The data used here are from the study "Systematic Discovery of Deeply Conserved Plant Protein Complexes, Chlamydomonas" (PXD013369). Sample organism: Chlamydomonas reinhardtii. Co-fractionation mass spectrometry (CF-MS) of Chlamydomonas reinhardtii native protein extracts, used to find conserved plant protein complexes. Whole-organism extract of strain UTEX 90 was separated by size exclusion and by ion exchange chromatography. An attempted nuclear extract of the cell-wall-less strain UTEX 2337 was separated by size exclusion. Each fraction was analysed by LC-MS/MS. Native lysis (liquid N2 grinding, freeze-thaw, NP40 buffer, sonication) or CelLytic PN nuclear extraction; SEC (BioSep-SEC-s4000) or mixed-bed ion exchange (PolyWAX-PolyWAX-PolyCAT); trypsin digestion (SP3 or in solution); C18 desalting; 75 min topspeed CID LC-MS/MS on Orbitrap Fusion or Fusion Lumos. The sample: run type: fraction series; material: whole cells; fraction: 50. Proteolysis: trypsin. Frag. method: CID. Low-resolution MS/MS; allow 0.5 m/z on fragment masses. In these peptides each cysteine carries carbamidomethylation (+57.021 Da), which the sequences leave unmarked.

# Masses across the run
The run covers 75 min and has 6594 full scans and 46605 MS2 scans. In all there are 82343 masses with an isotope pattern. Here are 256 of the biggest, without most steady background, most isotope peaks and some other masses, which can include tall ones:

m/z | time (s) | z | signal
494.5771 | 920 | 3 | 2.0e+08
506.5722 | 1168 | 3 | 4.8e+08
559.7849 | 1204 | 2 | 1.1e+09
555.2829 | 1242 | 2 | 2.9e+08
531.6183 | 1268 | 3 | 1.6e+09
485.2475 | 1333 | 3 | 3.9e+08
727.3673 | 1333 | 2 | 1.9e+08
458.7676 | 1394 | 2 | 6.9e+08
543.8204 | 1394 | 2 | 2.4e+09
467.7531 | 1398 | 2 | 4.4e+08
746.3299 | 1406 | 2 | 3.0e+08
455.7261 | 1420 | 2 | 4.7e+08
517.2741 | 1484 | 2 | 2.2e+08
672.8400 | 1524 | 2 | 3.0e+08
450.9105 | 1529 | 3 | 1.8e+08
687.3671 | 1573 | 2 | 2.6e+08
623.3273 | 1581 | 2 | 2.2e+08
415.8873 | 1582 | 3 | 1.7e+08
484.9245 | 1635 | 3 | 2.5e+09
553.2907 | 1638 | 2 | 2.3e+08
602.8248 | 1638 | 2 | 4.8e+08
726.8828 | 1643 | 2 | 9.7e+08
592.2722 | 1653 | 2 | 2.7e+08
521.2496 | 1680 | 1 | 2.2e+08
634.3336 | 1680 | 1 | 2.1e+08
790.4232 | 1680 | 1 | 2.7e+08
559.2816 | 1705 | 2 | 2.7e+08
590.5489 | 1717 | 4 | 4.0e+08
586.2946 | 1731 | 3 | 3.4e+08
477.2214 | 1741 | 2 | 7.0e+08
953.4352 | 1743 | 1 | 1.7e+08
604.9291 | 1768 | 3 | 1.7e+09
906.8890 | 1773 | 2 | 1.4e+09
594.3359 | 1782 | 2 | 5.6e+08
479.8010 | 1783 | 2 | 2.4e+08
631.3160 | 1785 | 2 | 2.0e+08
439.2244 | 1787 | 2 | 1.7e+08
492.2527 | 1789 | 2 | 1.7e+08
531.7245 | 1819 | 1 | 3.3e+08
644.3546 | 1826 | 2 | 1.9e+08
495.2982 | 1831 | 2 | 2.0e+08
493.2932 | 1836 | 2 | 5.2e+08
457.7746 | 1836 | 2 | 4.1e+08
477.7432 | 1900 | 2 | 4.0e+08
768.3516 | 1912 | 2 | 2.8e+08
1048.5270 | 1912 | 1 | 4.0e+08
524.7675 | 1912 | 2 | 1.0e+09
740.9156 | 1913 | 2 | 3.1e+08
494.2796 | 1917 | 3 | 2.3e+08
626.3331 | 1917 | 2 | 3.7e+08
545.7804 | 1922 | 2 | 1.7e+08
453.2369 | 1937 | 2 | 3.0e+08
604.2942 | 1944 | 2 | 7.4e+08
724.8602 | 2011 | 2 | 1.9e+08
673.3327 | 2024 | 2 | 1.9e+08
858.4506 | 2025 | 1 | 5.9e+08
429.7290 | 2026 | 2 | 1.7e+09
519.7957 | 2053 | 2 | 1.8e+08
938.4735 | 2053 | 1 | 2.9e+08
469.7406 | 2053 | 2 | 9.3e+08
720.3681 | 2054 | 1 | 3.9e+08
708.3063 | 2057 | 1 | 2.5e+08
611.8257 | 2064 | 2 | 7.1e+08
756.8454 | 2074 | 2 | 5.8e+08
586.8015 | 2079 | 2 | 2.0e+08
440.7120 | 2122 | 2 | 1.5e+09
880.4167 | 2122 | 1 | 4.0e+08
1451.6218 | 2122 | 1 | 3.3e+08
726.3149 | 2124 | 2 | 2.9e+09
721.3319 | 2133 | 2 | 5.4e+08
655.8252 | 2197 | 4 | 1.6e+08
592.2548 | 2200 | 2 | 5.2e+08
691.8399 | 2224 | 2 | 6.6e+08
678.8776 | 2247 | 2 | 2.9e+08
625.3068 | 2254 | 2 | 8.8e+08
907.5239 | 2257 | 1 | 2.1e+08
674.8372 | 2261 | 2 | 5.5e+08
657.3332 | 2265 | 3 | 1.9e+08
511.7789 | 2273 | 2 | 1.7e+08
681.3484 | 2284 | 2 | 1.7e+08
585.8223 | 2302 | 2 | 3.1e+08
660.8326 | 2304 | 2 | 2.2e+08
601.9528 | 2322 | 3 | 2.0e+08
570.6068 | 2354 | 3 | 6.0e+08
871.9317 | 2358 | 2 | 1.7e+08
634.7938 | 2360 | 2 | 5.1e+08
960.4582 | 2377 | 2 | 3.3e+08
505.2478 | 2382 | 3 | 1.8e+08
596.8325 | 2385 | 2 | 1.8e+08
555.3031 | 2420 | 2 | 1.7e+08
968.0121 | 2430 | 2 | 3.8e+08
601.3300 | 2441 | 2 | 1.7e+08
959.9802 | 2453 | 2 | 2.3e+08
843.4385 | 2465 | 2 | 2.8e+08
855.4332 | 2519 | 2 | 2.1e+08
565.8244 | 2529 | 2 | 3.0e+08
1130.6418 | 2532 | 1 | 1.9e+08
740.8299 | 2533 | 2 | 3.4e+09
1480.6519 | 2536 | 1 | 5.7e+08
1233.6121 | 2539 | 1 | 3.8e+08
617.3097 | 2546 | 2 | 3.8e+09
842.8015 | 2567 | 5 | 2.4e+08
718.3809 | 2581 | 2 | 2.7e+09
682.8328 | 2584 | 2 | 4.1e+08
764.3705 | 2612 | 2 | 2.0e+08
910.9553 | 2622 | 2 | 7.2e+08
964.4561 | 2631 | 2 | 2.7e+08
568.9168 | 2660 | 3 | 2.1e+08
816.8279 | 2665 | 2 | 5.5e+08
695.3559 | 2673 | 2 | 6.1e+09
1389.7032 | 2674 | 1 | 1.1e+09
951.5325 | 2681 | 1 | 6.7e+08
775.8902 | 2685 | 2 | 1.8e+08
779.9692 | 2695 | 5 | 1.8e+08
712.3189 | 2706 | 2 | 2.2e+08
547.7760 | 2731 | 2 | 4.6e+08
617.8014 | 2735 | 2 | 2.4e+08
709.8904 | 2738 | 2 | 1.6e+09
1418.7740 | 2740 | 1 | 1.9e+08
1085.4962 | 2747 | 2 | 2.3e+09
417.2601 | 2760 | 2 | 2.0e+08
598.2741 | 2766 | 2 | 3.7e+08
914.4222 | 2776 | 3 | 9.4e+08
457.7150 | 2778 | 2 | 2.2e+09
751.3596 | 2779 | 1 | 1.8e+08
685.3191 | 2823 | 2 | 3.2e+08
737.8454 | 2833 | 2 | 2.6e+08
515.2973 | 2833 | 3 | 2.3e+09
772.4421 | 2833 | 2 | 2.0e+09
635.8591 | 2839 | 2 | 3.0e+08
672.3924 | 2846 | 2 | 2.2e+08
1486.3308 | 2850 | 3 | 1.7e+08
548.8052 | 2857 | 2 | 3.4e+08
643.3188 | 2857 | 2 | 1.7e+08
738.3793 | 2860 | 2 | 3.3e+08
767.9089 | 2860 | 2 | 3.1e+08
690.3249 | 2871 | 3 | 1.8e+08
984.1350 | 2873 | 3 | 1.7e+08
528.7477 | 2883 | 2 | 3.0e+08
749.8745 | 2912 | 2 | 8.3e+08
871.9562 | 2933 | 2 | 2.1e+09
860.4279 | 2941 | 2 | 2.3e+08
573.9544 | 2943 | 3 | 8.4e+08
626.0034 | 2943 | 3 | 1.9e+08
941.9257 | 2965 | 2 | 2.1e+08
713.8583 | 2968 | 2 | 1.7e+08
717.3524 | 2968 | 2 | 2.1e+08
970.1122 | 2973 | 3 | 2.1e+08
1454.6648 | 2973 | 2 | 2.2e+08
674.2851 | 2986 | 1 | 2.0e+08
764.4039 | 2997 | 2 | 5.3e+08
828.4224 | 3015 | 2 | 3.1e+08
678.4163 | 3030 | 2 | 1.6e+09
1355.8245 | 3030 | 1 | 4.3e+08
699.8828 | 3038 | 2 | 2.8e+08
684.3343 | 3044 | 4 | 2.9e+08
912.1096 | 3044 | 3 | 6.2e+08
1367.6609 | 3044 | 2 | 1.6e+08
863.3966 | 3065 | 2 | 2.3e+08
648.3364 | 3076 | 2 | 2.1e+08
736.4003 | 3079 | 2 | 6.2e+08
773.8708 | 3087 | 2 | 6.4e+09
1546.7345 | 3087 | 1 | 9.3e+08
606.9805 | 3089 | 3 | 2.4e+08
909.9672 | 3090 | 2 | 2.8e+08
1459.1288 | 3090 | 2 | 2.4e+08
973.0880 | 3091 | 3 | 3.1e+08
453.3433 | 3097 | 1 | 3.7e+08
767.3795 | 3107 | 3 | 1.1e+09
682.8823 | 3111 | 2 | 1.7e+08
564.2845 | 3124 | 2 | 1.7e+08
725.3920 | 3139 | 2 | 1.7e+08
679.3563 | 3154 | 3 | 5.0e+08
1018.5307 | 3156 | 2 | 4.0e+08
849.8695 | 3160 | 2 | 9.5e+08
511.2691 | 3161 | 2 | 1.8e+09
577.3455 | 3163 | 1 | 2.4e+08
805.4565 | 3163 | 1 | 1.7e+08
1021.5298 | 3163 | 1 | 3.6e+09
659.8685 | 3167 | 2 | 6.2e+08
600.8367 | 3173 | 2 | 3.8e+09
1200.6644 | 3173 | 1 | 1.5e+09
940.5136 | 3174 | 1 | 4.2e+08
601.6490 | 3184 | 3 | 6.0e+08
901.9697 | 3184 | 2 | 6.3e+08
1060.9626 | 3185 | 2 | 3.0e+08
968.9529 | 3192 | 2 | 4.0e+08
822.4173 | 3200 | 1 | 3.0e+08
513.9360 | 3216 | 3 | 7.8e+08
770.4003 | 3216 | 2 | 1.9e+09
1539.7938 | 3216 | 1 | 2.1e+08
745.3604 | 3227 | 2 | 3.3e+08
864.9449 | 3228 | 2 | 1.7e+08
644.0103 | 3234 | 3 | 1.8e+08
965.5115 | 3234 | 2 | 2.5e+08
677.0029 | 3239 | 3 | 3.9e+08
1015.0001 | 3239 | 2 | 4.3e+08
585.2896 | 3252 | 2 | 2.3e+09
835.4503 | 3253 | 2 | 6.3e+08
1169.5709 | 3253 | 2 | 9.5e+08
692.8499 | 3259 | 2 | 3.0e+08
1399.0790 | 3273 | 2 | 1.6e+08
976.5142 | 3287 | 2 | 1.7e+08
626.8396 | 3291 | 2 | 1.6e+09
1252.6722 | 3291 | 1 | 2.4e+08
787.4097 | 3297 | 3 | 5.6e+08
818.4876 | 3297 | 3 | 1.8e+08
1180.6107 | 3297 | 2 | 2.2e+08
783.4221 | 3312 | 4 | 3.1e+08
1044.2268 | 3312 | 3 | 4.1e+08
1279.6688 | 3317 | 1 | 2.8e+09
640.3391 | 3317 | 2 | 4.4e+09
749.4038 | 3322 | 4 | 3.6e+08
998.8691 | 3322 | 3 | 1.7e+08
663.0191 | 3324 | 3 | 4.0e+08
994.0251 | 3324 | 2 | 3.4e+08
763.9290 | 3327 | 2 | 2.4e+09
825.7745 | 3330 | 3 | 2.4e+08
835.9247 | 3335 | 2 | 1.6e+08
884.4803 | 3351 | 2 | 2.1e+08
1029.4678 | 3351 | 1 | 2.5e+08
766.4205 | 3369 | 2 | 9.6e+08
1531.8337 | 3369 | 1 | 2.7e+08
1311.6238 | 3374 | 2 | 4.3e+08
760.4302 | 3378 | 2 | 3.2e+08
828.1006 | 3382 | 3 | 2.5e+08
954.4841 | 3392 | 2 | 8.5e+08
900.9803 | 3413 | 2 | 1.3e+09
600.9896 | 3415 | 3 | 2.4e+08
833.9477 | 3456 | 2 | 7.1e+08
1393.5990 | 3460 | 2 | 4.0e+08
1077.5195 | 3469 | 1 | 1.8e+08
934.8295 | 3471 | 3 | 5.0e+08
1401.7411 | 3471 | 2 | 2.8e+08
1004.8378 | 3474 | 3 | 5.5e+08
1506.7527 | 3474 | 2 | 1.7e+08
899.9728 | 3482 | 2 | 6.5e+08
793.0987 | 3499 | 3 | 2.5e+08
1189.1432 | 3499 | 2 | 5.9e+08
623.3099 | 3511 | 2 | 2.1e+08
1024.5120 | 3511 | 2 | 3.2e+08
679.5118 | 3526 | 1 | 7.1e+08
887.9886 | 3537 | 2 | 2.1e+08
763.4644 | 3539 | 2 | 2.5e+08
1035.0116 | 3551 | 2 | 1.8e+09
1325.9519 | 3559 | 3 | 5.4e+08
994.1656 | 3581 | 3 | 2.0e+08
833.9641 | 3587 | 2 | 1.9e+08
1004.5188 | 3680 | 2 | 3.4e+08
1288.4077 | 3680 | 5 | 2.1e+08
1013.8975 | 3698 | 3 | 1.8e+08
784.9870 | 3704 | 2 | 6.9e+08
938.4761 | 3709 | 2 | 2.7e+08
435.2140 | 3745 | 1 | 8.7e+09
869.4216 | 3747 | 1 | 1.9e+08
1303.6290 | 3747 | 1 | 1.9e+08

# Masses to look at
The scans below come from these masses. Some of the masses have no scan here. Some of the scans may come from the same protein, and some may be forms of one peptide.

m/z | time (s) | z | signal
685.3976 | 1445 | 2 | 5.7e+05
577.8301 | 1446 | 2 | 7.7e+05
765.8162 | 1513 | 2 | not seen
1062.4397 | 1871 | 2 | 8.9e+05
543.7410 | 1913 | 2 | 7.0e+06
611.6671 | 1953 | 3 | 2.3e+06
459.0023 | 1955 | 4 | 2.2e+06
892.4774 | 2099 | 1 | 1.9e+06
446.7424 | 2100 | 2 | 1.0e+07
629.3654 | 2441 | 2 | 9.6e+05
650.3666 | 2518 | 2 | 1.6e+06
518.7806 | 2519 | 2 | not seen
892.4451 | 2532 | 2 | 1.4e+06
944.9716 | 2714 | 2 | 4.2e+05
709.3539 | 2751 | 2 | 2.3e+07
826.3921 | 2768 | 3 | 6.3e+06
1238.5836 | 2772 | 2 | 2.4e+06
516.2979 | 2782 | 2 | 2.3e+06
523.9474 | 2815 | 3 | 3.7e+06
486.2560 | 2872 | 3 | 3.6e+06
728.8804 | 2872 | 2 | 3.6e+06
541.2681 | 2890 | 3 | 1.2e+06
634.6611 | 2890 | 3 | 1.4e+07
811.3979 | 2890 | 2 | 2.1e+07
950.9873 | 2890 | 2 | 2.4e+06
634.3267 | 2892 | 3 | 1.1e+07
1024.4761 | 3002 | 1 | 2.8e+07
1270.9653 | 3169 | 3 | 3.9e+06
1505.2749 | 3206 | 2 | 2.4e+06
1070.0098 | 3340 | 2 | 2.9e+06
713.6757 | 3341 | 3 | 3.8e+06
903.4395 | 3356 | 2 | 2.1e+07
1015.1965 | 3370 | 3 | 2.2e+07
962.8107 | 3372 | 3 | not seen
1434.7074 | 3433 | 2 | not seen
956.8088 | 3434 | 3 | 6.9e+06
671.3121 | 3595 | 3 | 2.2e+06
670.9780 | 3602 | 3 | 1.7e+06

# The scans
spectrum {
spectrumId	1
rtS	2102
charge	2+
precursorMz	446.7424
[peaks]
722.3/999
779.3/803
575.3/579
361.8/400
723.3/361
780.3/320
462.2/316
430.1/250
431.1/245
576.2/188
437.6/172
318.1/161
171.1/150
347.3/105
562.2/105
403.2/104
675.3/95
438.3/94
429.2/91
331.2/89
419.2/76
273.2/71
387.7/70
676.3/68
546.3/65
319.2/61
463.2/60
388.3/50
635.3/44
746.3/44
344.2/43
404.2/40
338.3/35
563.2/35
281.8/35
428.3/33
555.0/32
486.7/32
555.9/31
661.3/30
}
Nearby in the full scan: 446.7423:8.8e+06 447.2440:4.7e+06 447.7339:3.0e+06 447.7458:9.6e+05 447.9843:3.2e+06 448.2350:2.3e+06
Interpretation: LGFIDAEK (prob. 0.99)
Protein: Uncharacterized protein (CHLRE_03g191150v5, A8IRX8)
Identified fragments:
347.3 → y3
462.2 → y4
575.3 → y5
722.3 → y6
361.8 → y6²⁺
779.3 → y7
171.1 → b2
318.1 → b3
546.3 → b5
746.3 → b7
403.2 → a4
437.6 → parent-H2O²⁺
463.2 → y4 M+1
576.2 → y5 M+1
723.3 → y6 M+1
780.3 → y7 M+1

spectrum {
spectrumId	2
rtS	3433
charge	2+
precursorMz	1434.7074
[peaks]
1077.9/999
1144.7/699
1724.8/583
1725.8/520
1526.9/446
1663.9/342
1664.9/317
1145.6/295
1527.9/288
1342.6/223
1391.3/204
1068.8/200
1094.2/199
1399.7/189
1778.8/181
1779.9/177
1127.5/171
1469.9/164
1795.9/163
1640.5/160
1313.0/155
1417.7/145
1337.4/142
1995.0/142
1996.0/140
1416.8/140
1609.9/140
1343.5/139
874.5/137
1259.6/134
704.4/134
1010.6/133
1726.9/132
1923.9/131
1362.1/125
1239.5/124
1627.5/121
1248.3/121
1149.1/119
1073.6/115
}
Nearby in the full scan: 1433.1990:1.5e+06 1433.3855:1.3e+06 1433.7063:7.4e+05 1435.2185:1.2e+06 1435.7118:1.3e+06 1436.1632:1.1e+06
Interpretation: LMEELVPFMDHGPLDAGAAGIAQINMK (prob. 0.99)
Protein: Uncharacterized protein (CHLRE_03g191150v5, A8IRX8)
Identified fragments:
704.4 → y6
874.5 → y8
1073.6 → y11
1144.7 → y12
1259.6 → y13
1469.9 → y15
1526.9 → y16
1663.9 → y17
1778.8 → y18
1077.9 → y21²⁺
1248.3 → y24²⁺
1313.0 → y25²⁺
1342.6 → b11
1399.7 → b12
1609.9 → b14
1724.8 → b15
1795.9 → b16
1923.9 → b18
1995.0 → b19
1145.6 → y12 M+1
1343.5 → b11 M+1
1527.9 → y16 M+1
1664.9 → y17 M+1
1725.8 → b15 M+1
1779.9 → y18 M+1
1996.0 → b19 M+1

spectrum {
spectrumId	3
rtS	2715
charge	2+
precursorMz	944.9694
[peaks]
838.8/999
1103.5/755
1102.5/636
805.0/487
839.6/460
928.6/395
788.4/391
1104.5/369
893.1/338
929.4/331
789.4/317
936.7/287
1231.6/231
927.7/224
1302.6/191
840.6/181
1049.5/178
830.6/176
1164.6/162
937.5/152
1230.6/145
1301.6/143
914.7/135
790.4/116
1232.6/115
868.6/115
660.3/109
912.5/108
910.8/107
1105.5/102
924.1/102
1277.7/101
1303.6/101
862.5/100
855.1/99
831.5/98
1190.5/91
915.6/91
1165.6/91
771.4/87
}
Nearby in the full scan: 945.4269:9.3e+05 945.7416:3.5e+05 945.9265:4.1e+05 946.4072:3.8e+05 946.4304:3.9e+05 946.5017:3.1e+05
Interpretation: no reliable match

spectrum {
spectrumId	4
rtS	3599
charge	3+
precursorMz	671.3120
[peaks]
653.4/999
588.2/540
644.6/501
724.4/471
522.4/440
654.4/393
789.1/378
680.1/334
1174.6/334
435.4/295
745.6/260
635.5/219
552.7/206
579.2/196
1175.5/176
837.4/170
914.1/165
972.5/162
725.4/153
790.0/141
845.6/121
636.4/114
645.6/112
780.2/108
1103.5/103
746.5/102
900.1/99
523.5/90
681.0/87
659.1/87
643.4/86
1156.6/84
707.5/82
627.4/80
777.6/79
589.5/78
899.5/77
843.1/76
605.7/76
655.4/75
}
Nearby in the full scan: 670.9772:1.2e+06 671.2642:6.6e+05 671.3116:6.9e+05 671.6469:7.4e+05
Interpretation: ALTEDEELAMAIAMSMER at M+1 (prob. 0.99)
Protein: Uncharacterized protein (CHLRE_03g191150v5, A8IRX8)
Identified fragments:
522.4 → y4
653.4 → y5
724.4 → y6
837.4 → y7
914.1 → y16²⁺
972.5 → b9
1103.5 → b10
552.7 → b10²⁺
1174.6 → b11
588.2 → b11²⁺
644.6 → b12²⁺
680.1 → b13²⁺
745.6 → b14²⁺
789.1 → b15²⁺
1156.6 → b11-H2O
635.5 → b12-H2O²⁺
780.2 → b15-H2O²⁺
845.6 → b16-H2O²⁺
523.5 → y4 M+1
654.4 → y5 M+1
725.4 → y6 M+1
1175.5 → b11 M+1

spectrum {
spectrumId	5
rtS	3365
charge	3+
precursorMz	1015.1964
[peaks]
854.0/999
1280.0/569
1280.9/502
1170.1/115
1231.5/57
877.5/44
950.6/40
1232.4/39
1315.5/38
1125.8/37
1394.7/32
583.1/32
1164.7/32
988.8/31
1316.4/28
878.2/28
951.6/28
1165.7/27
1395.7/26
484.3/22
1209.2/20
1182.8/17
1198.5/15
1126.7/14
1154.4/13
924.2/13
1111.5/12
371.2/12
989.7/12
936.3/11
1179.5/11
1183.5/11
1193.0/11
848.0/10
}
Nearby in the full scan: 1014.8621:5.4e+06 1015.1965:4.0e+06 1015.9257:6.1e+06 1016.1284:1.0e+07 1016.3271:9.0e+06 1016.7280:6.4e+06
Interpretation: LDALAPPGGPVCPATFVVDPVTGAQLWHR at M+2 (prob. 0.75); or LDALAPPGGPVCPATFVVDPVTGAQ[+0.9840]LWHR at M+1 (prob. 0.10)
Protein: Uncharacterized protein (CHLRE_03g191150v5, A8IRX8)
Identified fragments, taking the likeliest candidate:
1164.7 → y10
583.1 → y10²⁺
1125.8 → y20²⁺
1231.5 → y23²⁺
1280.0 → y24²⁺
1315.5 → y25²⁺
877.5 → y25³⁺
484.3 → b5
988.8 → b11
950.6 → y8-H2O
989.7 → b11 M+1
1165.7 → y10 M+1

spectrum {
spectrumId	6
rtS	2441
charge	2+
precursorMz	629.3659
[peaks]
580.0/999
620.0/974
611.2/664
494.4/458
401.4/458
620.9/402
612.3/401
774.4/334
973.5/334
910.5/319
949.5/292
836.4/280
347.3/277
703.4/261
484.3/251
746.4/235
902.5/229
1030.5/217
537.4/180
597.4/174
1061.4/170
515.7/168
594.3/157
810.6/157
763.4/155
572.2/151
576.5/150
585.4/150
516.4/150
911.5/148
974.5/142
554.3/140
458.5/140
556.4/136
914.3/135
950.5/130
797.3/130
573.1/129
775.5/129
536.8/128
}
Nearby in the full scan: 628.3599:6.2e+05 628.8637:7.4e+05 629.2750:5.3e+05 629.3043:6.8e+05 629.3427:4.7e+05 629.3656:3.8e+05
Interpretation: ALVAQAADAVSLK at M+1 (prob. 0.99)
Protein: Uncharacterized protein (CHLRE_12g502150v5, A0A2K3D375)
Identified fragments:
347.3 → y3
703.4 → y7
774.4 → y8
902.5 → y9
973.5 → y10
536.8 → y11²⁺
554.3 → b6
910.5 → b10
620.0 → parent-H2O²⁺
775.5 → y8 M+1
911.5 → b10 M+1
974.5 → y10 M+1

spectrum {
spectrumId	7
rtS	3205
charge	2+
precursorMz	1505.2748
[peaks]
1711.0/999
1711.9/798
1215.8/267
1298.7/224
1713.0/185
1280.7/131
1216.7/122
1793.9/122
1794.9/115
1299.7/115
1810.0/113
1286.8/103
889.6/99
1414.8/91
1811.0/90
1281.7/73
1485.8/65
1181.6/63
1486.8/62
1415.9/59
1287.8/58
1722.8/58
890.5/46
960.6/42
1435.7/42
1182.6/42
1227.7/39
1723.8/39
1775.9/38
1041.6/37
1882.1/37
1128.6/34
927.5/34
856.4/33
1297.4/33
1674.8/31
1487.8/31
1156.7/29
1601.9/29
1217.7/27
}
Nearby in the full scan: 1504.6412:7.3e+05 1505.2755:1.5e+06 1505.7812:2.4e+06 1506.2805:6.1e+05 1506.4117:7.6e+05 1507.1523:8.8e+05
Interpretation: AESAAAAAAAAAGGSAVPGAAGAAPSAAPAGLSGLFK at M+1 (prob. 0.90)
Protein: Uncharacterized protein (CHLRE_03g191150v5, A8IRX8)
Identified fragments:
889.6 → y9
960.6 → y10
1215.8 → y13
1286.8 → y14
1414.8 → y16
1485.8 → y17
1711.0 → y20
1810.0 → y21
856.4 → b11
927.5 → b12
1041.6 → b14
1128.6 → b15
1298.7 → b17
1722.8 → b23
1793.9 → b24
1181.6 → b16-H2O
1280.7 → b17-H2O
1435.7 → b19-NH3
1775.9 → b24-H2O
890.5 → y9 M+1
1216.7 → y13 M+1
1281.7 → b17-H2O M+1
1287.8 → y14 M+1
1299.7 → b17 M+1
1415.9 → y16 M+1
1486.8 → y17 M+1
1711.9 → y20 M+1
1723.8 → b23 M+1
1794.9 → b24 M+1
1811.0 → y21 M+1

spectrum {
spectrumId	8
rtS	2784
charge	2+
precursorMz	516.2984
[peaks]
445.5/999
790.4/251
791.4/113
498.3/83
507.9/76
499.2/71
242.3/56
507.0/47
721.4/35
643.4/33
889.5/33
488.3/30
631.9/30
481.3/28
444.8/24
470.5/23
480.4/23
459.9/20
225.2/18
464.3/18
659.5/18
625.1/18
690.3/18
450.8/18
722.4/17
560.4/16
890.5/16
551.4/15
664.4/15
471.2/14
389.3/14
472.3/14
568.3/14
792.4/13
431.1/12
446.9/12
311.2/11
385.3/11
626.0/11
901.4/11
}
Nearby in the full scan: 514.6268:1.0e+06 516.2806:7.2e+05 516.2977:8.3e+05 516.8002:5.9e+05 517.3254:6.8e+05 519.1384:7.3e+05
Interpretation: AAPAGLSGLFK (prob. 0.99)
Protein: Uncharacterized protein (CHLRE_03g191150v5, A8IRX8)
Identified fragments:
721.4 → y7
889.5 → y9
445.5 → y9²⁺
481.3 → b6
722.4 → y7 M+1
890.5 → y9 M+1

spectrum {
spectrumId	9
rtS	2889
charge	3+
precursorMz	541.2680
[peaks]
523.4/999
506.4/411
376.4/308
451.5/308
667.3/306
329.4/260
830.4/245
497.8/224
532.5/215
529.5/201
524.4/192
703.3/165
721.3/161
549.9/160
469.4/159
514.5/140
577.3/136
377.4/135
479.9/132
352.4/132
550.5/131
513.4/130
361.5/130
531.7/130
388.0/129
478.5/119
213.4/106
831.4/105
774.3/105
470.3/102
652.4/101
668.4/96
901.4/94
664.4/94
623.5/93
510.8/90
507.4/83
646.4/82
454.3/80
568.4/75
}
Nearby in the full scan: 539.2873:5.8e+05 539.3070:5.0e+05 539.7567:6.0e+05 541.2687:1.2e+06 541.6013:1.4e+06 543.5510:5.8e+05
Interpretation: LPEDLVYAGSAEMAR (prob. 0.99)
Protein: Uncharacterized protein (CHLRE_03g191150v5, A8IRX8)
Identified fragments:
506.4 → y4
577.3 → y5
664.4 → y6
721.3 → y7
361.5 → y7²⁺
478.5 → y9²⁺
568.4 → b5
667.3 → b6
830.4 → b7
901.4 → b8
451.5 → b8²⁺
479.9 → b9²⁺
523.4 → b10²⁺
623.5 → b12²⁺
703.3 → y7-H2O
774.3 → y8-H2O
469.4 → y9-H2O²⁺
549.9 → b11-H2O²⁺
507.4 → y4 M+1
668.4 → b6 M+1
831.4 → b7 M+1

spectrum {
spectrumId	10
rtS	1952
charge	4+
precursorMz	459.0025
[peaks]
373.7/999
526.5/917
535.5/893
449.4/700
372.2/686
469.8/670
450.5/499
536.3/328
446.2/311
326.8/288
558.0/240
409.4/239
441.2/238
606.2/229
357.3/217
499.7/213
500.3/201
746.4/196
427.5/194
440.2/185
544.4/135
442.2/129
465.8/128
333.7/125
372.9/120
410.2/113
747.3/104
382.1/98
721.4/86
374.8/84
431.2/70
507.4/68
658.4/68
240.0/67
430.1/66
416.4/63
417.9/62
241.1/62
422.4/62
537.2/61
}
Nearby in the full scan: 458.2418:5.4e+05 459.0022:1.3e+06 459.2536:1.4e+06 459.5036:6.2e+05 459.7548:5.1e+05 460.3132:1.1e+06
Interpretation: QQGLAGRPAHAPIDVFR (prob. 0.99)
Protein: Uncharacterized protein (CHLRE_03g191150v5, A8IRX8)
Identified fragments:
746.4 → y6
373.7 → y6²⁺
446.2 → y12³⁺
469.8 → y13³⁺
507.4 → y14³⁺
526.5 → y15³⁺
544.4 → b11²⁺
240.0 → b2-NH3
431.2 → b9-H2O²⁺
535.5 → b11-H2O²⁺
409.4 → y7²⁺ or b4-H2O
747.3 → y6 M+1

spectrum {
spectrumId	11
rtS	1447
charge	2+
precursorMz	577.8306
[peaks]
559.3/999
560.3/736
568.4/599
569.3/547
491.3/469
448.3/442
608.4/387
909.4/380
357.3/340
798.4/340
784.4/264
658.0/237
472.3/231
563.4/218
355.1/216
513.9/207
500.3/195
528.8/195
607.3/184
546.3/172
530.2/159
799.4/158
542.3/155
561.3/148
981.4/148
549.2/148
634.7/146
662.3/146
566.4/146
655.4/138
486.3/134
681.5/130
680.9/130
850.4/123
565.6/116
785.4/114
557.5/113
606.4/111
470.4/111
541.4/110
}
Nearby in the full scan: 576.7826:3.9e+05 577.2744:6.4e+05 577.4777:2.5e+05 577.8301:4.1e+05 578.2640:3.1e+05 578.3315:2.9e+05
Interpretation: GANKENALPIK (prob. 0.99)
Protein: phenylalanine--tRNA ligase (CHLRE_13g603900v5, A0A2K3D1B0)
Identified fragments:
357.3 → y3
470.4 → y4
541.4 → y5
655.4 → y6
784.4 → y7
513.9 → y9²⁺
500.3 → b5
798.4 → b8
568.4 → parent-H2O²⁺
785.4 → y7 M+1
799.4 → b8 M+1

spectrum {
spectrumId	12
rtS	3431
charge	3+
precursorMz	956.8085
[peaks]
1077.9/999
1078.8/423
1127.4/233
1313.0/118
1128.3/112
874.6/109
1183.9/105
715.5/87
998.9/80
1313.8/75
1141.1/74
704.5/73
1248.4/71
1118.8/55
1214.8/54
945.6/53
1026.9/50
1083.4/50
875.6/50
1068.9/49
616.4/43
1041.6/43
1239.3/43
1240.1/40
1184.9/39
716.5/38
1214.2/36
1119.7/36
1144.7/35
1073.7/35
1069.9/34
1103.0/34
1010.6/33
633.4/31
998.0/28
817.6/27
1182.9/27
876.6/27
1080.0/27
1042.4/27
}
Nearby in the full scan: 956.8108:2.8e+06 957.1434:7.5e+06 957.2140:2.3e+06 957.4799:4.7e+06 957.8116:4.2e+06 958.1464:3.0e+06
The same neutral mass as scan 2, in a different charge state and at about the same time. Recurring here: that scan's y6, y8, y11, y12, y21²⁺, y24²⁺ and y25²⁺.
Interpretation: LMEELVPFMDHGPLDAGAAGIAQINMK (prob. 0.99)
Protein: Uncharacterized protein (CHLRE_03g191150v5, A8IRX8)
Identified fragments:
633.4 → y5
704.5 → y6
817.6 → y7
874.6 → y8
945.6 → y9
1073.7 → y11
1144.7 → y12
1077.9 → y21²⁺
1127.4 → y22²⁺
1183.9 → y23²⁺
1248.4 → y24²⁺
1313.0 → y25²⁺
715.5 → b6
1182.9 → b23²⁺
716.5 → b6 M+1
875.6 → y8 M+1

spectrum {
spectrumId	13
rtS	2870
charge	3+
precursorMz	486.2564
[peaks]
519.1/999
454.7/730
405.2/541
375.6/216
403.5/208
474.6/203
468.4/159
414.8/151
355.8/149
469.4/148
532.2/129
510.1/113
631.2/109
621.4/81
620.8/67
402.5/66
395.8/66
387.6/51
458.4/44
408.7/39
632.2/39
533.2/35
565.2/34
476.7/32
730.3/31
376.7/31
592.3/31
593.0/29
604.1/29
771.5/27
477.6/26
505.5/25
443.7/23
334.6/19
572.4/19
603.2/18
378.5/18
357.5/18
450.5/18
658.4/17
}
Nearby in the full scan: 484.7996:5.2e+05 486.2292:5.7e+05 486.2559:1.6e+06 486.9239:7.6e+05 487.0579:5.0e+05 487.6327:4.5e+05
Interpretation: ESGFEVVHGLLNR (prob. 0.99)
Protein: phenylalanine--tRNA ligase (CHLRE_13g603900v5, A0A2K3D1B0)
Identified fragments:
405.2 → y7²⁺
454.7 → y8²⁺
519.1 → y9²⁺
592.3 → y10²⁺
620.8 → y11²⁺
532.2 → b5-H2O
631.2 → b6-H2O
730.3 → b7-H2O
533.2 → b5-H2O M+1
632.2 → b6-H2O M+1

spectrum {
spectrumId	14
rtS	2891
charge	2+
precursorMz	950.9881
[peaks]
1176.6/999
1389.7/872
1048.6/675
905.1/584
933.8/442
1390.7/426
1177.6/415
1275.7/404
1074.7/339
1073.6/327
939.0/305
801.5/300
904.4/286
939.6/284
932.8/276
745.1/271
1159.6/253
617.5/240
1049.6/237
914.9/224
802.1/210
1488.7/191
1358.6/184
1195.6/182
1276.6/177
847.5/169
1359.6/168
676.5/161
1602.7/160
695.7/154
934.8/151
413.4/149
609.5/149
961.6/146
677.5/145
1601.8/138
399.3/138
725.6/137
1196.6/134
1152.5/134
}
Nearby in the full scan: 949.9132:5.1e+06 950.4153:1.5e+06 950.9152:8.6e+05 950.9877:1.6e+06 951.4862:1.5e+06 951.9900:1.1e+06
Interpretation: WLLVNVQSNTEFASHR (prob. 0.99)
Protein: Uncharacterized protein (CHLRE_03g191150v5, A8IRX8)
Identified fragments:
399.3 → y3
617.5 → y5
847.5 → y7
961.6 → y8
1048.6 → y9
1176.6 → y10
1275.7 → y11
1389.7 → y12
695.7 → y12²⁺
1488.7 → y13
745.1 → y13²⁺
1601.8 → y14
801.5 → y14²⁺
413.4 → b3
725.6 → b6
1159.6 → y10-NH3
609.5 → b5-NH3
1049.6 → y9 M+1
1177.6 → y10 M+1
1276.6 → y11 M+1
1390.7 → y12 M+1
1602.7 → y14 M+1

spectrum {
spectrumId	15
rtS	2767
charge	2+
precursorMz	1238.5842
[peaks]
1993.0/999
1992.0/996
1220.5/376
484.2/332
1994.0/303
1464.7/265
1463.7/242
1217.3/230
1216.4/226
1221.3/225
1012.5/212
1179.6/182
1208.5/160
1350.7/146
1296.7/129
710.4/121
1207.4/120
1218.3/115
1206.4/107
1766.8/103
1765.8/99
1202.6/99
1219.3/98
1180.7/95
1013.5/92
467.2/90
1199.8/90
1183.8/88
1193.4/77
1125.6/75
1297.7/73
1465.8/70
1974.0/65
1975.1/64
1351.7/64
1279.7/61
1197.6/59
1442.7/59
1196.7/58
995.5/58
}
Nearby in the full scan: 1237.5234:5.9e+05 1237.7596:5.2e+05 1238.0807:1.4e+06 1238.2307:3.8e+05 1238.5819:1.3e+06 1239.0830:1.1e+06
Interpretation: RPDDGATAVEIGNPATAEFEVCR at M+1 (prob. 0.90)
Protein: phenylalanine--tRNA ligase (CHLRE_13g603900v5, A0A2K3D1B0)
Identified fragments:
710.4 → y5
1179.6 → y10
1350.7 → y12
1463.7 → y13
1992.0 → y19
484.2 → b4
1012.5 → b10
1125.6 → b11
1296.7 → b13
1464.7 → b15
1765.8 → b18
1974.0 → y19-H2O
467.2 → b4-NH3
995.5 → b10-NH3
1279.7 → b13-NH3
1013.5 → b10 M+1
1180.7 → y10 M+1
1297.7 → b13 M+1
1351.7 → y12 M+1
1465.8 → b15 M+1
1766.8 → b18 M+1
1993.0 → y19 M+1

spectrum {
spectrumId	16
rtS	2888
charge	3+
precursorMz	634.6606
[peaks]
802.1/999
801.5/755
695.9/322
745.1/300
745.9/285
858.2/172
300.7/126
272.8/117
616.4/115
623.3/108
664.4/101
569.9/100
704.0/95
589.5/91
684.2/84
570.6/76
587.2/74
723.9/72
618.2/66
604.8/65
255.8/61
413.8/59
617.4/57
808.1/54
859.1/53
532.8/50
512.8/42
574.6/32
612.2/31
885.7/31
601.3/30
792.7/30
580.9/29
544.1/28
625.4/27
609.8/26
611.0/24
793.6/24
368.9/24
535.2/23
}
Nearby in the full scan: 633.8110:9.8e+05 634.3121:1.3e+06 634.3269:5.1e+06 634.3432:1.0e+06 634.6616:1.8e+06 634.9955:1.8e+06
Interpretation: WLLVNVQSNTEFASHR at M+1 (prob. 0.65)
Protein: Uncharacterized protein (CHLRE_03g191150v5, A8IRX8), if the peptide is right
Identified fragments:
745.1 → y13²⁺
801.5 → y14²⁺
858.2 → y15²⁺

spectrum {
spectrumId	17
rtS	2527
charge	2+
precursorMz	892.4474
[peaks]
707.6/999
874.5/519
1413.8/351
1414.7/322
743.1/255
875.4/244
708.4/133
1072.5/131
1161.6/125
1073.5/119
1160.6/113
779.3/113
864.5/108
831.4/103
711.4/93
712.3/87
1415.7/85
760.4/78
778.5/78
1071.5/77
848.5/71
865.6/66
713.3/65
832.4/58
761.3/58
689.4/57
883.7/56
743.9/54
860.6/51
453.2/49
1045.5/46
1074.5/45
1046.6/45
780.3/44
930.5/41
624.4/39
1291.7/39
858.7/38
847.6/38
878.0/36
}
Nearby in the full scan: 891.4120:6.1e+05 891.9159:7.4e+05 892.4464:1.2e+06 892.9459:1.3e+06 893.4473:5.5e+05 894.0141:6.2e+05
Interpretation: EVAAPGVDDVAATEAAAAR (prob. 0.99)
Protein: Uncharacterized protein (CHLRE_12g502150v5, A0A2K3D375)
Identified fragments:
689.4 → y7
760.4 → y8
831.4 → y9
930.5 → y10
1045.5 → y11
1160.6 → y12
1413.8 → y15
707.6 → y15²⁺
743.1 → y16²⁺
778.5 → y17²⁺
624.4 → b7
711.4 → a8
832.4 → y9 M+1
1414.7 → y15 M+1

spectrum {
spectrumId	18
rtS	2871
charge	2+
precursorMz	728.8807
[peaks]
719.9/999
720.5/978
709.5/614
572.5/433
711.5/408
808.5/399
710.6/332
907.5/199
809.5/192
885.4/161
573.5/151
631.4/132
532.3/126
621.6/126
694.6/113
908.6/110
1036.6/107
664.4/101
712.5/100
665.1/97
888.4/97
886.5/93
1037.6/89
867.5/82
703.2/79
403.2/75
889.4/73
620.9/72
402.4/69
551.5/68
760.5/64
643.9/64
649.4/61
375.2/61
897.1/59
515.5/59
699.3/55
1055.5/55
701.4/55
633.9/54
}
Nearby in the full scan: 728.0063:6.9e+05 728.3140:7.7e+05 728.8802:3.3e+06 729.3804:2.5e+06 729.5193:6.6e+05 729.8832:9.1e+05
Interpretation: ESGFEVVHGLLNR (prob. 0.99)
Protein: phenylalanine--tRNA ligase (CHLRE_13g603900v5, A0A2K3D1B0)
Identified fragments:
402.4 → y3
515.5 → y4
572.5 → y5
709.5 → y6
808.5 → y7
907.5 → y8
1036.6 → y9
620.9 → y11²⁺
664.4 → y12²⁺
649.4 → b6
885.4 → b8
1055.5 → b10
403.2 → b4-H2O
532.3 → b5-H2O
631.4 → b6-H2O
867.5 → b8-H2O
719.9 → parent-H2O²⁺
573.5 → y5 M+1
710.6 → y6 M+1
809.5 → y7 M+1
886.5 → b8 M+1
908.6 → y8 M+1
1037.6 → y9 M+1

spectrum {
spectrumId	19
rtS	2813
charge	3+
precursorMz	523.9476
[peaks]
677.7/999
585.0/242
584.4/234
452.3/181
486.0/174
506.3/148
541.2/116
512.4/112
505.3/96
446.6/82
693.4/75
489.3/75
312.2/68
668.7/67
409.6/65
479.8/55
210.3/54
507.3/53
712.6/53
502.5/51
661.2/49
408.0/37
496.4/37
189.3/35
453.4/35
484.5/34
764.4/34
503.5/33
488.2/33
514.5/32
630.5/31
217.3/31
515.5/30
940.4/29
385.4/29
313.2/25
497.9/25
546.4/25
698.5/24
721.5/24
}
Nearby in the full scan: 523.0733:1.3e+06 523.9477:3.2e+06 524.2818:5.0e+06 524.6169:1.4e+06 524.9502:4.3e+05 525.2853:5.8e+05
Interpretation: DTWSHEALKEILK (prob. 0.99)
Protein: Uncharacterized protein (CHLRE_03g191150v5, A8IRX8)
Identified fragments:
502.5 → y4
630.5 → y5
408.0 → y7²⁺
541.2 → y9²⁺
584.4 → y10²⁺
677.7 → y11²⁺
452.3 → y11³⁺
486.0 → y12³⁺
940.4 → b8
712.6 → b12²⁺

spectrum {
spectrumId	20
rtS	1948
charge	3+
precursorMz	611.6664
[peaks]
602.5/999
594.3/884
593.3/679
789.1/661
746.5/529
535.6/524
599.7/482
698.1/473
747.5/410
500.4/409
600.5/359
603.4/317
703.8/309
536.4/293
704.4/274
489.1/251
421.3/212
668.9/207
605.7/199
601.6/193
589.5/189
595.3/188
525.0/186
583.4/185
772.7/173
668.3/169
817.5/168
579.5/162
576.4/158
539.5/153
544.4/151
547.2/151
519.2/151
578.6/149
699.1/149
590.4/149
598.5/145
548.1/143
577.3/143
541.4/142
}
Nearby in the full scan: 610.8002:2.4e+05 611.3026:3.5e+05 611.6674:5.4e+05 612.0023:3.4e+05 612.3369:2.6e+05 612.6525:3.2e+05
Interpretation: QQGLAGRPAHAPIDVFR (prob. 0.98)
Protein: Uncharacterized protein (CHLRE_03g191150v5, A8IRX8)
Identified fragments:
421.3 → y3
536.4 → y4
746.5 → y6
817.5 → y7
703.8 → y13²⁺
789.1 → y15²⁺
544.4 → b11²⁺
593.3 → b12²⁺

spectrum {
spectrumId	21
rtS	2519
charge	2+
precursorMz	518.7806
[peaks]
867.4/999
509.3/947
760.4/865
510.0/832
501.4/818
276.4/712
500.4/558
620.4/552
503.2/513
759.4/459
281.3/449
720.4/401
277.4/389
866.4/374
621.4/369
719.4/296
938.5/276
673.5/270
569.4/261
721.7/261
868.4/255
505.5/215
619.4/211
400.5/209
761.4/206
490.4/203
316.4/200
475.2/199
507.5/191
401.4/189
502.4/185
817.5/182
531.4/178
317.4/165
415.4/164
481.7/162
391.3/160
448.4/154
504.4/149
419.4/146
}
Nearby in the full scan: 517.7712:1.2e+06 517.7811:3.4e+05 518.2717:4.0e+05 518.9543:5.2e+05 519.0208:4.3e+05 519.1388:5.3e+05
Interpretation: no reliable match

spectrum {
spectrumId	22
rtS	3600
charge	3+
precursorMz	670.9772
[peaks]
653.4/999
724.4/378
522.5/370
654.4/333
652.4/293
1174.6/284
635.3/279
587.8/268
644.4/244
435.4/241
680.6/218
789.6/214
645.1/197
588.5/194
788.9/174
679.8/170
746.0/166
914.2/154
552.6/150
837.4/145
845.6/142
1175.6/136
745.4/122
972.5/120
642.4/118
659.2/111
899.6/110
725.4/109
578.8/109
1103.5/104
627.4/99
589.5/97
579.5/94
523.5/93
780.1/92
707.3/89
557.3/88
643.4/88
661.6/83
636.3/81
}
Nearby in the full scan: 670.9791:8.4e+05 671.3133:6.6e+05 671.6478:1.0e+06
Interpretation: ALTEDEELAMAIAMSMER (prob. 0.99)
Protein: Uncharacterized protein (CHLRE_03g191150v5, A8IRX8)
Identified fragments:
435.4 → y3
522.5 → y4
653.4 → y5
724.4 → y6
837.4 → y7
914.2 → y16²⁺
659.2 → b6
972.5 → b9
1103.5 → b10
552.6 → b10²⁺
1174.6 → b11
587.8 → b11²⁺
644.4 → b12²⁺
679.8 → b13²⁺
745.4 → b14²⁺
788.9 → b15²⁺
707.3 → y6-NH3
578.8 → b11-H2O²⁺
780.1 → b15-H2O²⁺
845.6 → b16-H2O²⁺
635.3 → y5-H2O or b12-H2O²⁺
523.5 → y4 M+1
654.4 → y5 M+1
725.4 → y6 M+1
1175.6 → b11 M+1

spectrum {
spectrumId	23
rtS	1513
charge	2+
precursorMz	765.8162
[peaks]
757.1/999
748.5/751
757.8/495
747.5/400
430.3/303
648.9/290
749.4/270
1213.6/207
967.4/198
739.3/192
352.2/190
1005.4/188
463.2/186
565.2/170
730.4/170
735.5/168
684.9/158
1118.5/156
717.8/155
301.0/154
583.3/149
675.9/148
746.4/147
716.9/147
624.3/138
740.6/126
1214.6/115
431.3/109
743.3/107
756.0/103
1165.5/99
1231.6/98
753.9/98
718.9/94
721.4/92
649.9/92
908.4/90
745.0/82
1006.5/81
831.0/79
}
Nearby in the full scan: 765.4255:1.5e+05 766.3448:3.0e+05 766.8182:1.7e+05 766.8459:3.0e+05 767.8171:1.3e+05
Interpretation: AYMCGGSNNLGACR (prob. 0.90)
Protein: Fe2OG dioxygenase domain-containing protein (CHLRE_02g084450v5, A0A2K3E0R9)
Identified fragments:
463.2 → y4
1005.4 → y10
1165.5 → y11
648.9 → y12²⁺
730.4 → y13²⁺
565.2 → b5-H2O
583.3 → b5 or y11²⁺
757.1 → parent-H2O²⁺
1006.5 → y10 M+1

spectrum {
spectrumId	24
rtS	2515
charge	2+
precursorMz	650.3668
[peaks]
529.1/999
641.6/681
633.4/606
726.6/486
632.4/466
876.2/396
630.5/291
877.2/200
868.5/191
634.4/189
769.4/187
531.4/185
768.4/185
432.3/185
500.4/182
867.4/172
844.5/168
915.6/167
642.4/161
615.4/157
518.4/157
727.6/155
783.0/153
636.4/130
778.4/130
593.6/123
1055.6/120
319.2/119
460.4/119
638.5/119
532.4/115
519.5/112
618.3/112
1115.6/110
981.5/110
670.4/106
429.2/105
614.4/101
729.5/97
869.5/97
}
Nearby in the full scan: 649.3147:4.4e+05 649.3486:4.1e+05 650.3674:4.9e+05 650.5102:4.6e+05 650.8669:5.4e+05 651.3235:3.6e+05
Interpretation: IAAEADVVVLSGR (prob. 0.99)
Protein: Uncharacterized protein (CHLRE_12g502150v5, A0A2K3D375)
Identified fragments:
319.2 → y3
432.3 → y4
531.4 → y5
630.5 → y6
729.5 → y7
844.5 → y8
915.6 → y9
1115.6 → y11
670.4 → b7
769.4 → b8
868.5 → b9
981.5 → b10
641.6 → parent-H2O²⁺
869.5 → b9 M+1

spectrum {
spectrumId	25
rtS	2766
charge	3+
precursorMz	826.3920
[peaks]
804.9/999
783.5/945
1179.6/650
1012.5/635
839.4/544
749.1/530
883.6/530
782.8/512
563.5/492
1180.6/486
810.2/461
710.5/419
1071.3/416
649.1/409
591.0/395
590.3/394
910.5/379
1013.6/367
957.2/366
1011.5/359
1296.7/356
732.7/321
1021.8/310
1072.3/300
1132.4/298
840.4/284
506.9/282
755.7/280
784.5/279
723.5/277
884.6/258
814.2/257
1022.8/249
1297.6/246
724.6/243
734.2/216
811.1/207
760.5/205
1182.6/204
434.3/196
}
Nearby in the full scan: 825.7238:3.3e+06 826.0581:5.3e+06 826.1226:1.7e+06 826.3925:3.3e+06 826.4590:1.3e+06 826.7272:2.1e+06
Interpretation: RPDDGATAVEIGNPATAEFEVCR at M+2 (prob. 0.98)
Protein: phenylalanine--tRNA ligase (CHLRE_13g603900v5, A0A2K3D1B0)
Identified fragments:
434.3 → y3
710.5 → y5
839.4 → y6
910.5 → y7
1011.5 → y8
1179.6 → y10
590.3 → y10²⁺
732.7 → y13²⁺
1012.5 → b10
506.9 → b10²⁺
1182.6 → b12
1296.7 → b13
649.1 → b13²⁺
783.5 → b16²⁺
883.6 → b18²⁺
957.2 → b19²⁺
1021.8 → b20²⁺
1071.3 → b21²⁺
723.5 → y13-H2O²⁺
563.5 → b11²⁺ or y4
840.4 → y6 M+1
1013.6 → b10 M+1
1180.6 → y10 M+1
1297.6 → b13 M+1

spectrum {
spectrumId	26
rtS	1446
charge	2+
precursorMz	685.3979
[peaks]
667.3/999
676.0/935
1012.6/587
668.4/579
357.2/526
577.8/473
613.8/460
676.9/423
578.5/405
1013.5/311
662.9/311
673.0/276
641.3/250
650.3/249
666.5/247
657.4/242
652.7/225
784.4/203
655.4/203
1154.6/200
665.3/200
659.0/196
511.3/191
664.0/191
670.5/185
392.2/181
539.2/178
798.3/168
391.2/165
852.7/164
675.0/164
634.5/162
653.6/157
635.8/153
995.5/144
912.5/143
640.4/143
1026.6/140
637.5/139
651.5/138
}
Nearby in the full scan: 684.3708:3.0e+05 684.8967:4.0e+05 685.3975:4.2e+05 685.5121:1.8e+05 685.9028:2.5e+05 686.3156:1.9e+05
Interpretation: TLGANKENALPIK at M+1 (prob. 0.99)
Protein: phenylalanine--tRNA ligase (CHLRE_13g603900v5, A0A2K3D1B0)
Identified fragments:
357.2 → y3
655.4 → y6
784.4 → y7
912.5 → y8
1026.6 → y9
1154.6 → y11
577.8 → y11²⁺
634.5 → y12²⁺
1012.6 → b10
995.5 → b10-NH3
676.0 → parent-H2O²⁺
1013.5 → b10 M+1

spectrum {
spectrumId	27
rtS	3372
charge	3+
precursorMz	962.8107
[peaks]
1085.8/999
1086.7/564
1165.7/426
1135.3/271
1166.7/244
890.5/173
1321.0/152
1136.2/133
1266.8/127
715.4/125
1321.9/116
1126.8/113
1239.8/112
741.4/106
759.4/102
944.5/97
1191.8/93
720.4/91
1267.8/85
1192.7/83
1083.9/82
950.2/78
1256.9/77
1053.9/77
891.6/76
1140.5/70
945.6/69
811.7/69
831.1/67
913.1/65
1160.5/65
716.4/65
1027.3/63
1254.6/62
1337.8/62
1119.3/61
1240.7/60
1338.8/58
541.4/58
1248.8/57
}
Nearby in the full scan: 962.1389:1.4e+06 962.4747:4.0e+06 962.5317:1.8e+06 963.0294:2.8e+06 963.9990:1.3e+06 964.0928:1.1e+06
Interpretation: LMEELVPFMDHGPLDAGAAGIAQINM[+15.9949]K at M+2 (prob. 0.85)
Protein: Uncharacterized protein (CHLRE_03g191150v5, A8IRX8)
Identified fragments:
720.4 → y6
890.5 → y8
1160.5 → y12
1085.8 → y21²⁺
1135.3 → y22²⁺
1191.8 → y23²⁺
1321.0 → y25²⁺
715.4 → b6
944.5 → y9-NH3
716.4 → b6 M+1
891.6 → y8 M+1
945.6 → y9-NH3 M+1

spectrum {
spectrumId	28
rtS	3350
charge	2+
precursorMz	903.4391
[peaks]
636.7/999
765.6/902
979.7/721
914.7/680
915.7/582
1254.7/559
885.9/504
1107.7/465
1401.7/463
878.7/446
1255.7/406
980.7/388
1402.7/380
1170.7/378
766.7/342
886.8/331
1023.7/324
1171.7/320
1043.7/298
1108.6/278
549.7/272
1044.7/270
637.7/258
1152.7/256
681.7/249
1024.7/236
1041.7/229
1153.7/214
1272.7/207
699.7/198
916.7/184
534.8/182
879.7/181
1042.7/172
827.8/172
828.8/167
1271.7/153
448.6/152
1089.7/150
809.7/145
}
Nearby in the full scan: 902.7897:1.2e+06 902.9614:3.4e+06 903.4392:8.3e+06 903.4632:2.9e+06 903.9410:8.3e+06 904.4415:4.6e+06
Interpretation: GTFVFFQTLESTTDGR (prob. 0.99)
Protein: Uncharacterized protein (CHLRE_03g191150v5, A8IRX8)
Identified fragments:
448.6 → y4
549.7 → y5
636.7 → y6
765.6 → y7
878.7 → y8
979.7 → y9
1107.7 → y10
1254.7 → y11
1401.7 → y12
699.7 → b6
827.8 → b7
1041.7 → b9
1170.7 → b10
1089.7 → y10-H2O
681.7 → b6-H2O
809.7 → b7-H2O
1023.7 → b9-H2O
1152.7 → b10-H2O
637.7 → y6 M+1
766.7 → y7 M+1
879.7 → y8 M+1
980.7 → y9 M+1
1042.7 → b9 M+1
1108.6 → y10 M+1
1171.7 → b10 M+1
1255.7 → y11 M+1
1402.7 → y12 M+1

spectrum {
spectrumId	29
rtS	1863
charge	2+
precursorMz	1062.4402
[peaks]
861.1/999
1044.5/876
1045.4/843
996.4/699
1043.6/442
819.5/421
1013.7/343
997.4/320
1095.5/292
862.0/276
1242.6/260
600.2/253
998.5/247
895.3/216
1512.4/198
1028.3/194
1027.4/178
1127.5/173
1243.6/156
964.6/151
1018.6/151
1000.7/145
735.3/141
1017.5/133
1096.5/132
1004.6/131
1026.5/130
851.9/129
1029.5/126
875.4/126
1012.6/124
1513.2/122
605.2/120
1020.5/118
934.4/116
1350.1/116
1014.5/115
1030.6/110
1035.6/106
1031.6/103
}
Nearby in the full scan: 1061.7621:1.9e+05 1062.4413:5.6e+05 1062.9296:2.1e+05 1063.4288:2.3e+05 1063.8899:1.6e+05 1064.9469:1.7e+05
Interpretation: no peptide assigned

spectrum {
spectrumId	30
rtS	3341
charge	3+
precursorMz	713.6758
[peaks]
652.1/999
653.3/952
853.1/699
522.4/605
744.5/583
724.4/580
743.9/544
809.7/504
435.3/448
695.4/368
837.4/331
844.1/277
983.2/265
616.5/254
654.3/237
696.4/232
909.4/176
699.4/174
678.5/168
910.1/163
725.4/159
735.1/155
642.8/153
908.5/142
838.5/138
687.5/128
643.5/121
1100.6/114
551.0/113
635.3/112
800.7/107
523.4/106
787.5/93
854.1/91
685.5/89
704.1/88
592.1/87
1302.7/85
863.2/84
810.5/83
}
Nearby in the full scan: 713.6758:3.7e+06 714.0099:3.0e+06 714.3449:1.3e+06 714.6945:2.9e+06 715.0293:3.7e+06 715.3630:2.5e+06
Against scan 22, the neutral mass is about 128.10 Da heavier. Shared peaks include that scan's y3, y4, y5, y6 and y7. Moved by the same mass, divided by the ion's charge: scan 22's b6 to 787.5 (b7 here), b9 to 1100.6 (b10 here), b10²⁺ to 616.5 (b11²⁺ here), b11 to 1302.7 (b12 here), b11²⁺ to 652.1 (b12²⁺ here).
Interpretation: KALTEDEELAMAIAMSMER (prob. 0.99)
Protein: Uncharacterized protein (CHLRE_03g191150v5, A8IRX8)
Identified fragments:
435.3 → y3
522.4 → y4
653.3 → y5
724.4 → y6
837.4 → y7
908.5 → y8
863.2 → y15²⁺
787.5 → b7
1100.6 → b10
551.0 → b10²⁺
616.5 → b11²⁺
1302.7 → b12
652.1 → b12²⁺
743.9 → b14²⁺
809.7 → b15²⁺
853.1 → b16²⁺
983.2 → b18²⁺
635.3 → y5-H2O
699.4 → b13-H2O²⁺
735.1 → b14-H2O²⁺
800.7 → b15-H2O²⁺
844.1 → b16-H2O²⁺
523.4 → y4 M+1
654.3 → y5 M+1
725.4 → y6 M+1
838.5 → y7 M+1

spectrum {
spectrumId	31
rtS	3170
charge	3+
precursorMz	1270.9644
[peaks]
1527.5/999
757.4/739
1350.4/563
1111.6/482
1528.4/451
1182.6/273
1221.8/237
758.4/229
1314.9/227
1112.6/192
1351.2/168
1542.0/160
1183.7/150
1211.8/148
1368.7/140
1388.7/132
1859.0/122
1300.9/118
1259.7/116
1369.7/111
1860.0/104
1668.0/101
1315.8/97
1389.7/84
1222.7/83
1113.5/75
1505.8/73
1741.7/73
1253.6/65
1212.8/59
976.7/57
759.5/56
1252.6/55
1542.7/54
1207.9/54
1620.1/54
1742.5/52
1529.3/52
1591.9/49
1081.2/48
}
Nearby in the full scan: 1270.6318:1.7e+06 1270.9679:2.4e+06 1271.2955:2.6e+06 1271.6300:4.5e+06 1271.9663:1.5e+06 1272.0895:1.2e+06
Interpretation: VMEVLGVPYRDEPGASSAPVSYHWAPAADPALFPGR at M+1 (prob. 0.90)
Protein: phenylalanine--tRNA ligase (CHLRE_13g603900v5, A0A2K3D1B0)
Identified fragments:
757.4 → y7
1111.6 → y11
1182.6 → y12
1368.7 → y13
1505.8 → y14
976.7 → y18²⁺
1211.8 → y24²⁺
1542.0 → y29²⁺
1620.1 → y31²⁺
1259.7 → b11
1388.7 → b12
1542.7 → b14
1859.0 → b18
1221.8 → b23²⁺
1314.9 → b24²⁺
1350.4 → b25²⁺
1527.5 → b29²⁺
1668.0 → b32²⁺
1741.7 → b33²⁺
758.4 → y7 M+1
1112.6 → y11 M+1
1183.7 → y12 M+1
1369.7 → y13 M+1
1389.7 → b12 M+1
1860.0 → b18 M+1

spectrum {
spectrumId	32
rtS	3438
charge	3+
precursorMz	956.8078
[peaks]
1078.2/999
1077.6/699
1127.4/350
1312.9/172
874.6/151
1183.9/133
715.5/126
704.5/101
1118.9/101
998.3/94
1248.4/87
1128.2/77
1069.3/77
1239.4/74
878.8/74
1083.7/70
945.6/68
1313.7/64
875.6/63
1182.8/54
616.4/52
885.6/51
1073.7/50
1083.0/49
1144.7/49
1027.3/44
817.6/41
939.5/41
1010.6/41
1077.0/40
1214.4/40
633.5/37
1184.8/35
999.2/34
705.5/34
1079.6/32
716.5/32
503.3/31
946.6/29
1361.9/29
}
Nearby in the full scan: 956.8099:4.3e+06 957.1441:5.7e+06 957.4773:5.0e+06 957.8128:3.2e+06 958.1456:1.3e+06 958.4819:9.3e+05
Same neutral mass as scan 2, in a different charge state and at about the same time. Recurring here: that scan's y6, y8, y11, y12, y21²⁺, y24²⁺ and y25²⁺.
Interpretation: LMEELVPFMDHGPLDAGAAGIAQINMK (prob. 0.99)
Protein: Uncharacterized protein (CHLRE_03g191150v5, A8IRX8)
Identified fragments:
633.5 → y5
704.5 → y6
817.6 → y7
874.6 → y8
945.6 → y9
1073.7 → y11
1144.7 → y12
1077.6 → y21²⁺
1127.4 → y22²⁺
1183.9 → y23²⁺
1248.4 → y24²⁺
1312.9 → y25²⁺
503.3 → b4
715.5 → b6
998.3 → b19²⁺
1118.9 → b22²⁺
1182.8 → b23²⁺
1361.9 → b26²⁺
705.5 → y6 M+1
716.5 → b6 M+1
875.6 → y8 M+1

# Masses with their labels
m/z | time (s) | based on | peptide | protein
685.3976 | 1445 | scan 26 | TLGANKENALPIK at M+1 | phenylalanine--tRNA ligase (A0A2K3D1B0)
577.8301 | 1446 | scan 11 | GANKENALPIK | phenylalanine--tRNA ligase (A0A2K3D1B0)
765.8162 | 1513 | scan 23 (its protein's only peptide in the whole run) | AYMCGGSNNLGACR | Fe2OG dioxygenase domain-containing protein (A0A2K3E0R9) (rests on one peptide)
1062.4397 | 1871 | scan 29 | unlabelled | -
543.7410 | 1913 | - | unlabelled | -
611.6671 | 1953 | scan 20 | QQGLAGRPAHAPIDVFR | Uncharacterized protein (A8IRX8)
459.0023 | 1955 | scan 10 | QQGLAGRPAHAPIDVFR | Uncharacterized protein (A8IRX8)
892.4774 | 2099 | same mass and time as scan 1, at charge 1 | LGFIDAEK | Uncharacterized protein (A8IRX8)
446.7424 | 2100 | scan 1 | LGFIDAEK | Uncharacterized protein (A8IRX8)
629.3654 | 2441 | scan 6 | ALVAQAADAVSLK at M+1 | Uncharacterized protein (A0A2K3D375)
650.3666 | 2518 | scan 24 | IAAEADVVVLSGR | Uncharacterized protein (A0A2K3D375)
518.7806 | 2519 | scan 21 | unlabelled | -
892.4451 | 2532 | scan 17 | EVAAPGVDDVAATEAAAAR | Uncharacterized protein (A0A2K3D375)
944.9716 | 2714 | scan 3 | unlabelled | -
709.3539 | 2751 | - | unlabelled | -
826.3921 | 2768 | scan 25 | RPDDGATAVEIGNPATAEFEVCR at M+2 | phenylalanine--tRNA ligase (A0A2K3D1B0)
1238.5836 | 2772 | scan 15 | RPDDGATAVEIGNPATAEFEVCR at M+1 | phenylalanine--tRNA ligase (A0A2K3D1B0)
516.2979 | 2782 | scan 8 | AAPAGLSGLFK | Uncharacterized protein (A8IRX8)
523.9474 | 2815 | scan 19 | DTWSHEALKEILK | Uncharacterized protein (A8IRX8)
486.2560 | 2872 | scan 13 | ESGFEVVHGLLNR | phenylalanine--tRNA ligase (A0A2K3D1B0)
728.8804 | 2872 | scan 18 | ESGFEVVHGLLNR | phenylalanine--tRNA ligase (A0A2K3D1B0)
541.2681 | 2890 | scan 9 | LPEDLVYAGSAEMAR | Uncharacterized protein (A8IRX8)
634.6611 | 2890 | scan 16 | WLLVNVQSNTEFASHR at M+1 (uncertain) | Uncharacterized protein (A8IRX8), if the peptide is right
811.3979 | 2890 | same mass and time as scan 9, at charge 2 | LPEDLVYAGSAEMAR | Uncharacterized protein (A8IRX8)
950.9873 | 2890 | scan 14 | WLLVNVQSNTEFASHR | Uncharacterized protein (A8IRX8)
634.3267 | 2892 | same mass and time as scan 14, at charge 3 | WLLVNVQSNTEFASHR | Uncharacterized protein (A8IRX8)
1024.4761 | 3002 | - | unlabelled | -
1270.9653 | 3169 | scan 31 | VMEVLGVPYRDEPGASSAPVSYHWAPAADPALFPGR at M+1 | phenylalanine--tRNA ligase (A0A2K3D1B0)
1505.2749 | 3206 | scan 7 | AESAAAAAAAAAGGSAVPGAAGAAPSAAPAGLSGLFK at M+1 | Uncharacterized protein (A8IRX8)
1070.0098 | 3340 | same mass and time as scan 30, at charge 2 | KALTEDEELAMAIAMSMER | Uncharacterized protein (A8IRX8)
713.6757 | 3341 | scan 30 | KALTEDEELAMAIAMSMER | Uncharacterized protein (A8IRX8)
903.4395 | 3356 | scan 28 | GTFVFFQTLESTTDGR | Uncharacterized protein (A8IRX8)
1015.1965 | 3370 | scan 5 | LDALAPPGGPVCPATFVVDPVTGAQLWHR at M+2 (uncertain) | Uncharacterized protein (A8IRX8)
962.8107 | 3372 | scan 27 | LMEELVPFMDHGPLDAGAAGIAQINM[+15.9949]K at M+2 | Uncharacterized protein (A8IRX8)
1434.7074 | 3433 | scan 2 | LMEELVPFMDHGPLDAGAAGIAQINMK | Uncharacterized protein (A8IRX8)
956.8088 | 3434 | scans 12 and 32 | LMEELVPFMDHGPLDAGAAGIAQINMK | Uncharacterized protein (A8IRX8)
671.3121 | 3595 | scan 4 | ALTEDEELAMAIAMSMER at M+1 | Uncharacterized protein (A8IRX8)
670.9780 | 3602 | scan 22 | ALTEDEELAMAIAMSMER | Uncharacterized protein (A8IRX8)

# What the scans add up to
- Scans 1, 2, 4, 5, 7, 8, 9, 10, 12, 14, 19, 20, 22, 27, 28, 30 and 32: 12 peptides of Uncharacterized protein (CHLRE_03g191150v5, A8IRX8). These scans cover residues 114-130, 134-185, 194-209, 213-241, 249-312 and 343-361 of its 523 residues. Scan 16 may belong here too.
- Scans 6, 17 and 24: 3 peptides of Uncharacterized protein (CHLRE_12g502150v5, A0A2K3D375). These scans cover residues 1018-1030, 1225-1243 and 1693-1705 of its 2099 residues.
- Scans 11, 13, 15, 18, 25, 26 and 31: 5 peptides of phenylalanine--tRNA ligase (CHLRE_13g603900v5, A0A2K3D1B0). These scans cover residues 442-464, 474-486 and 518-566 of its 625 residues.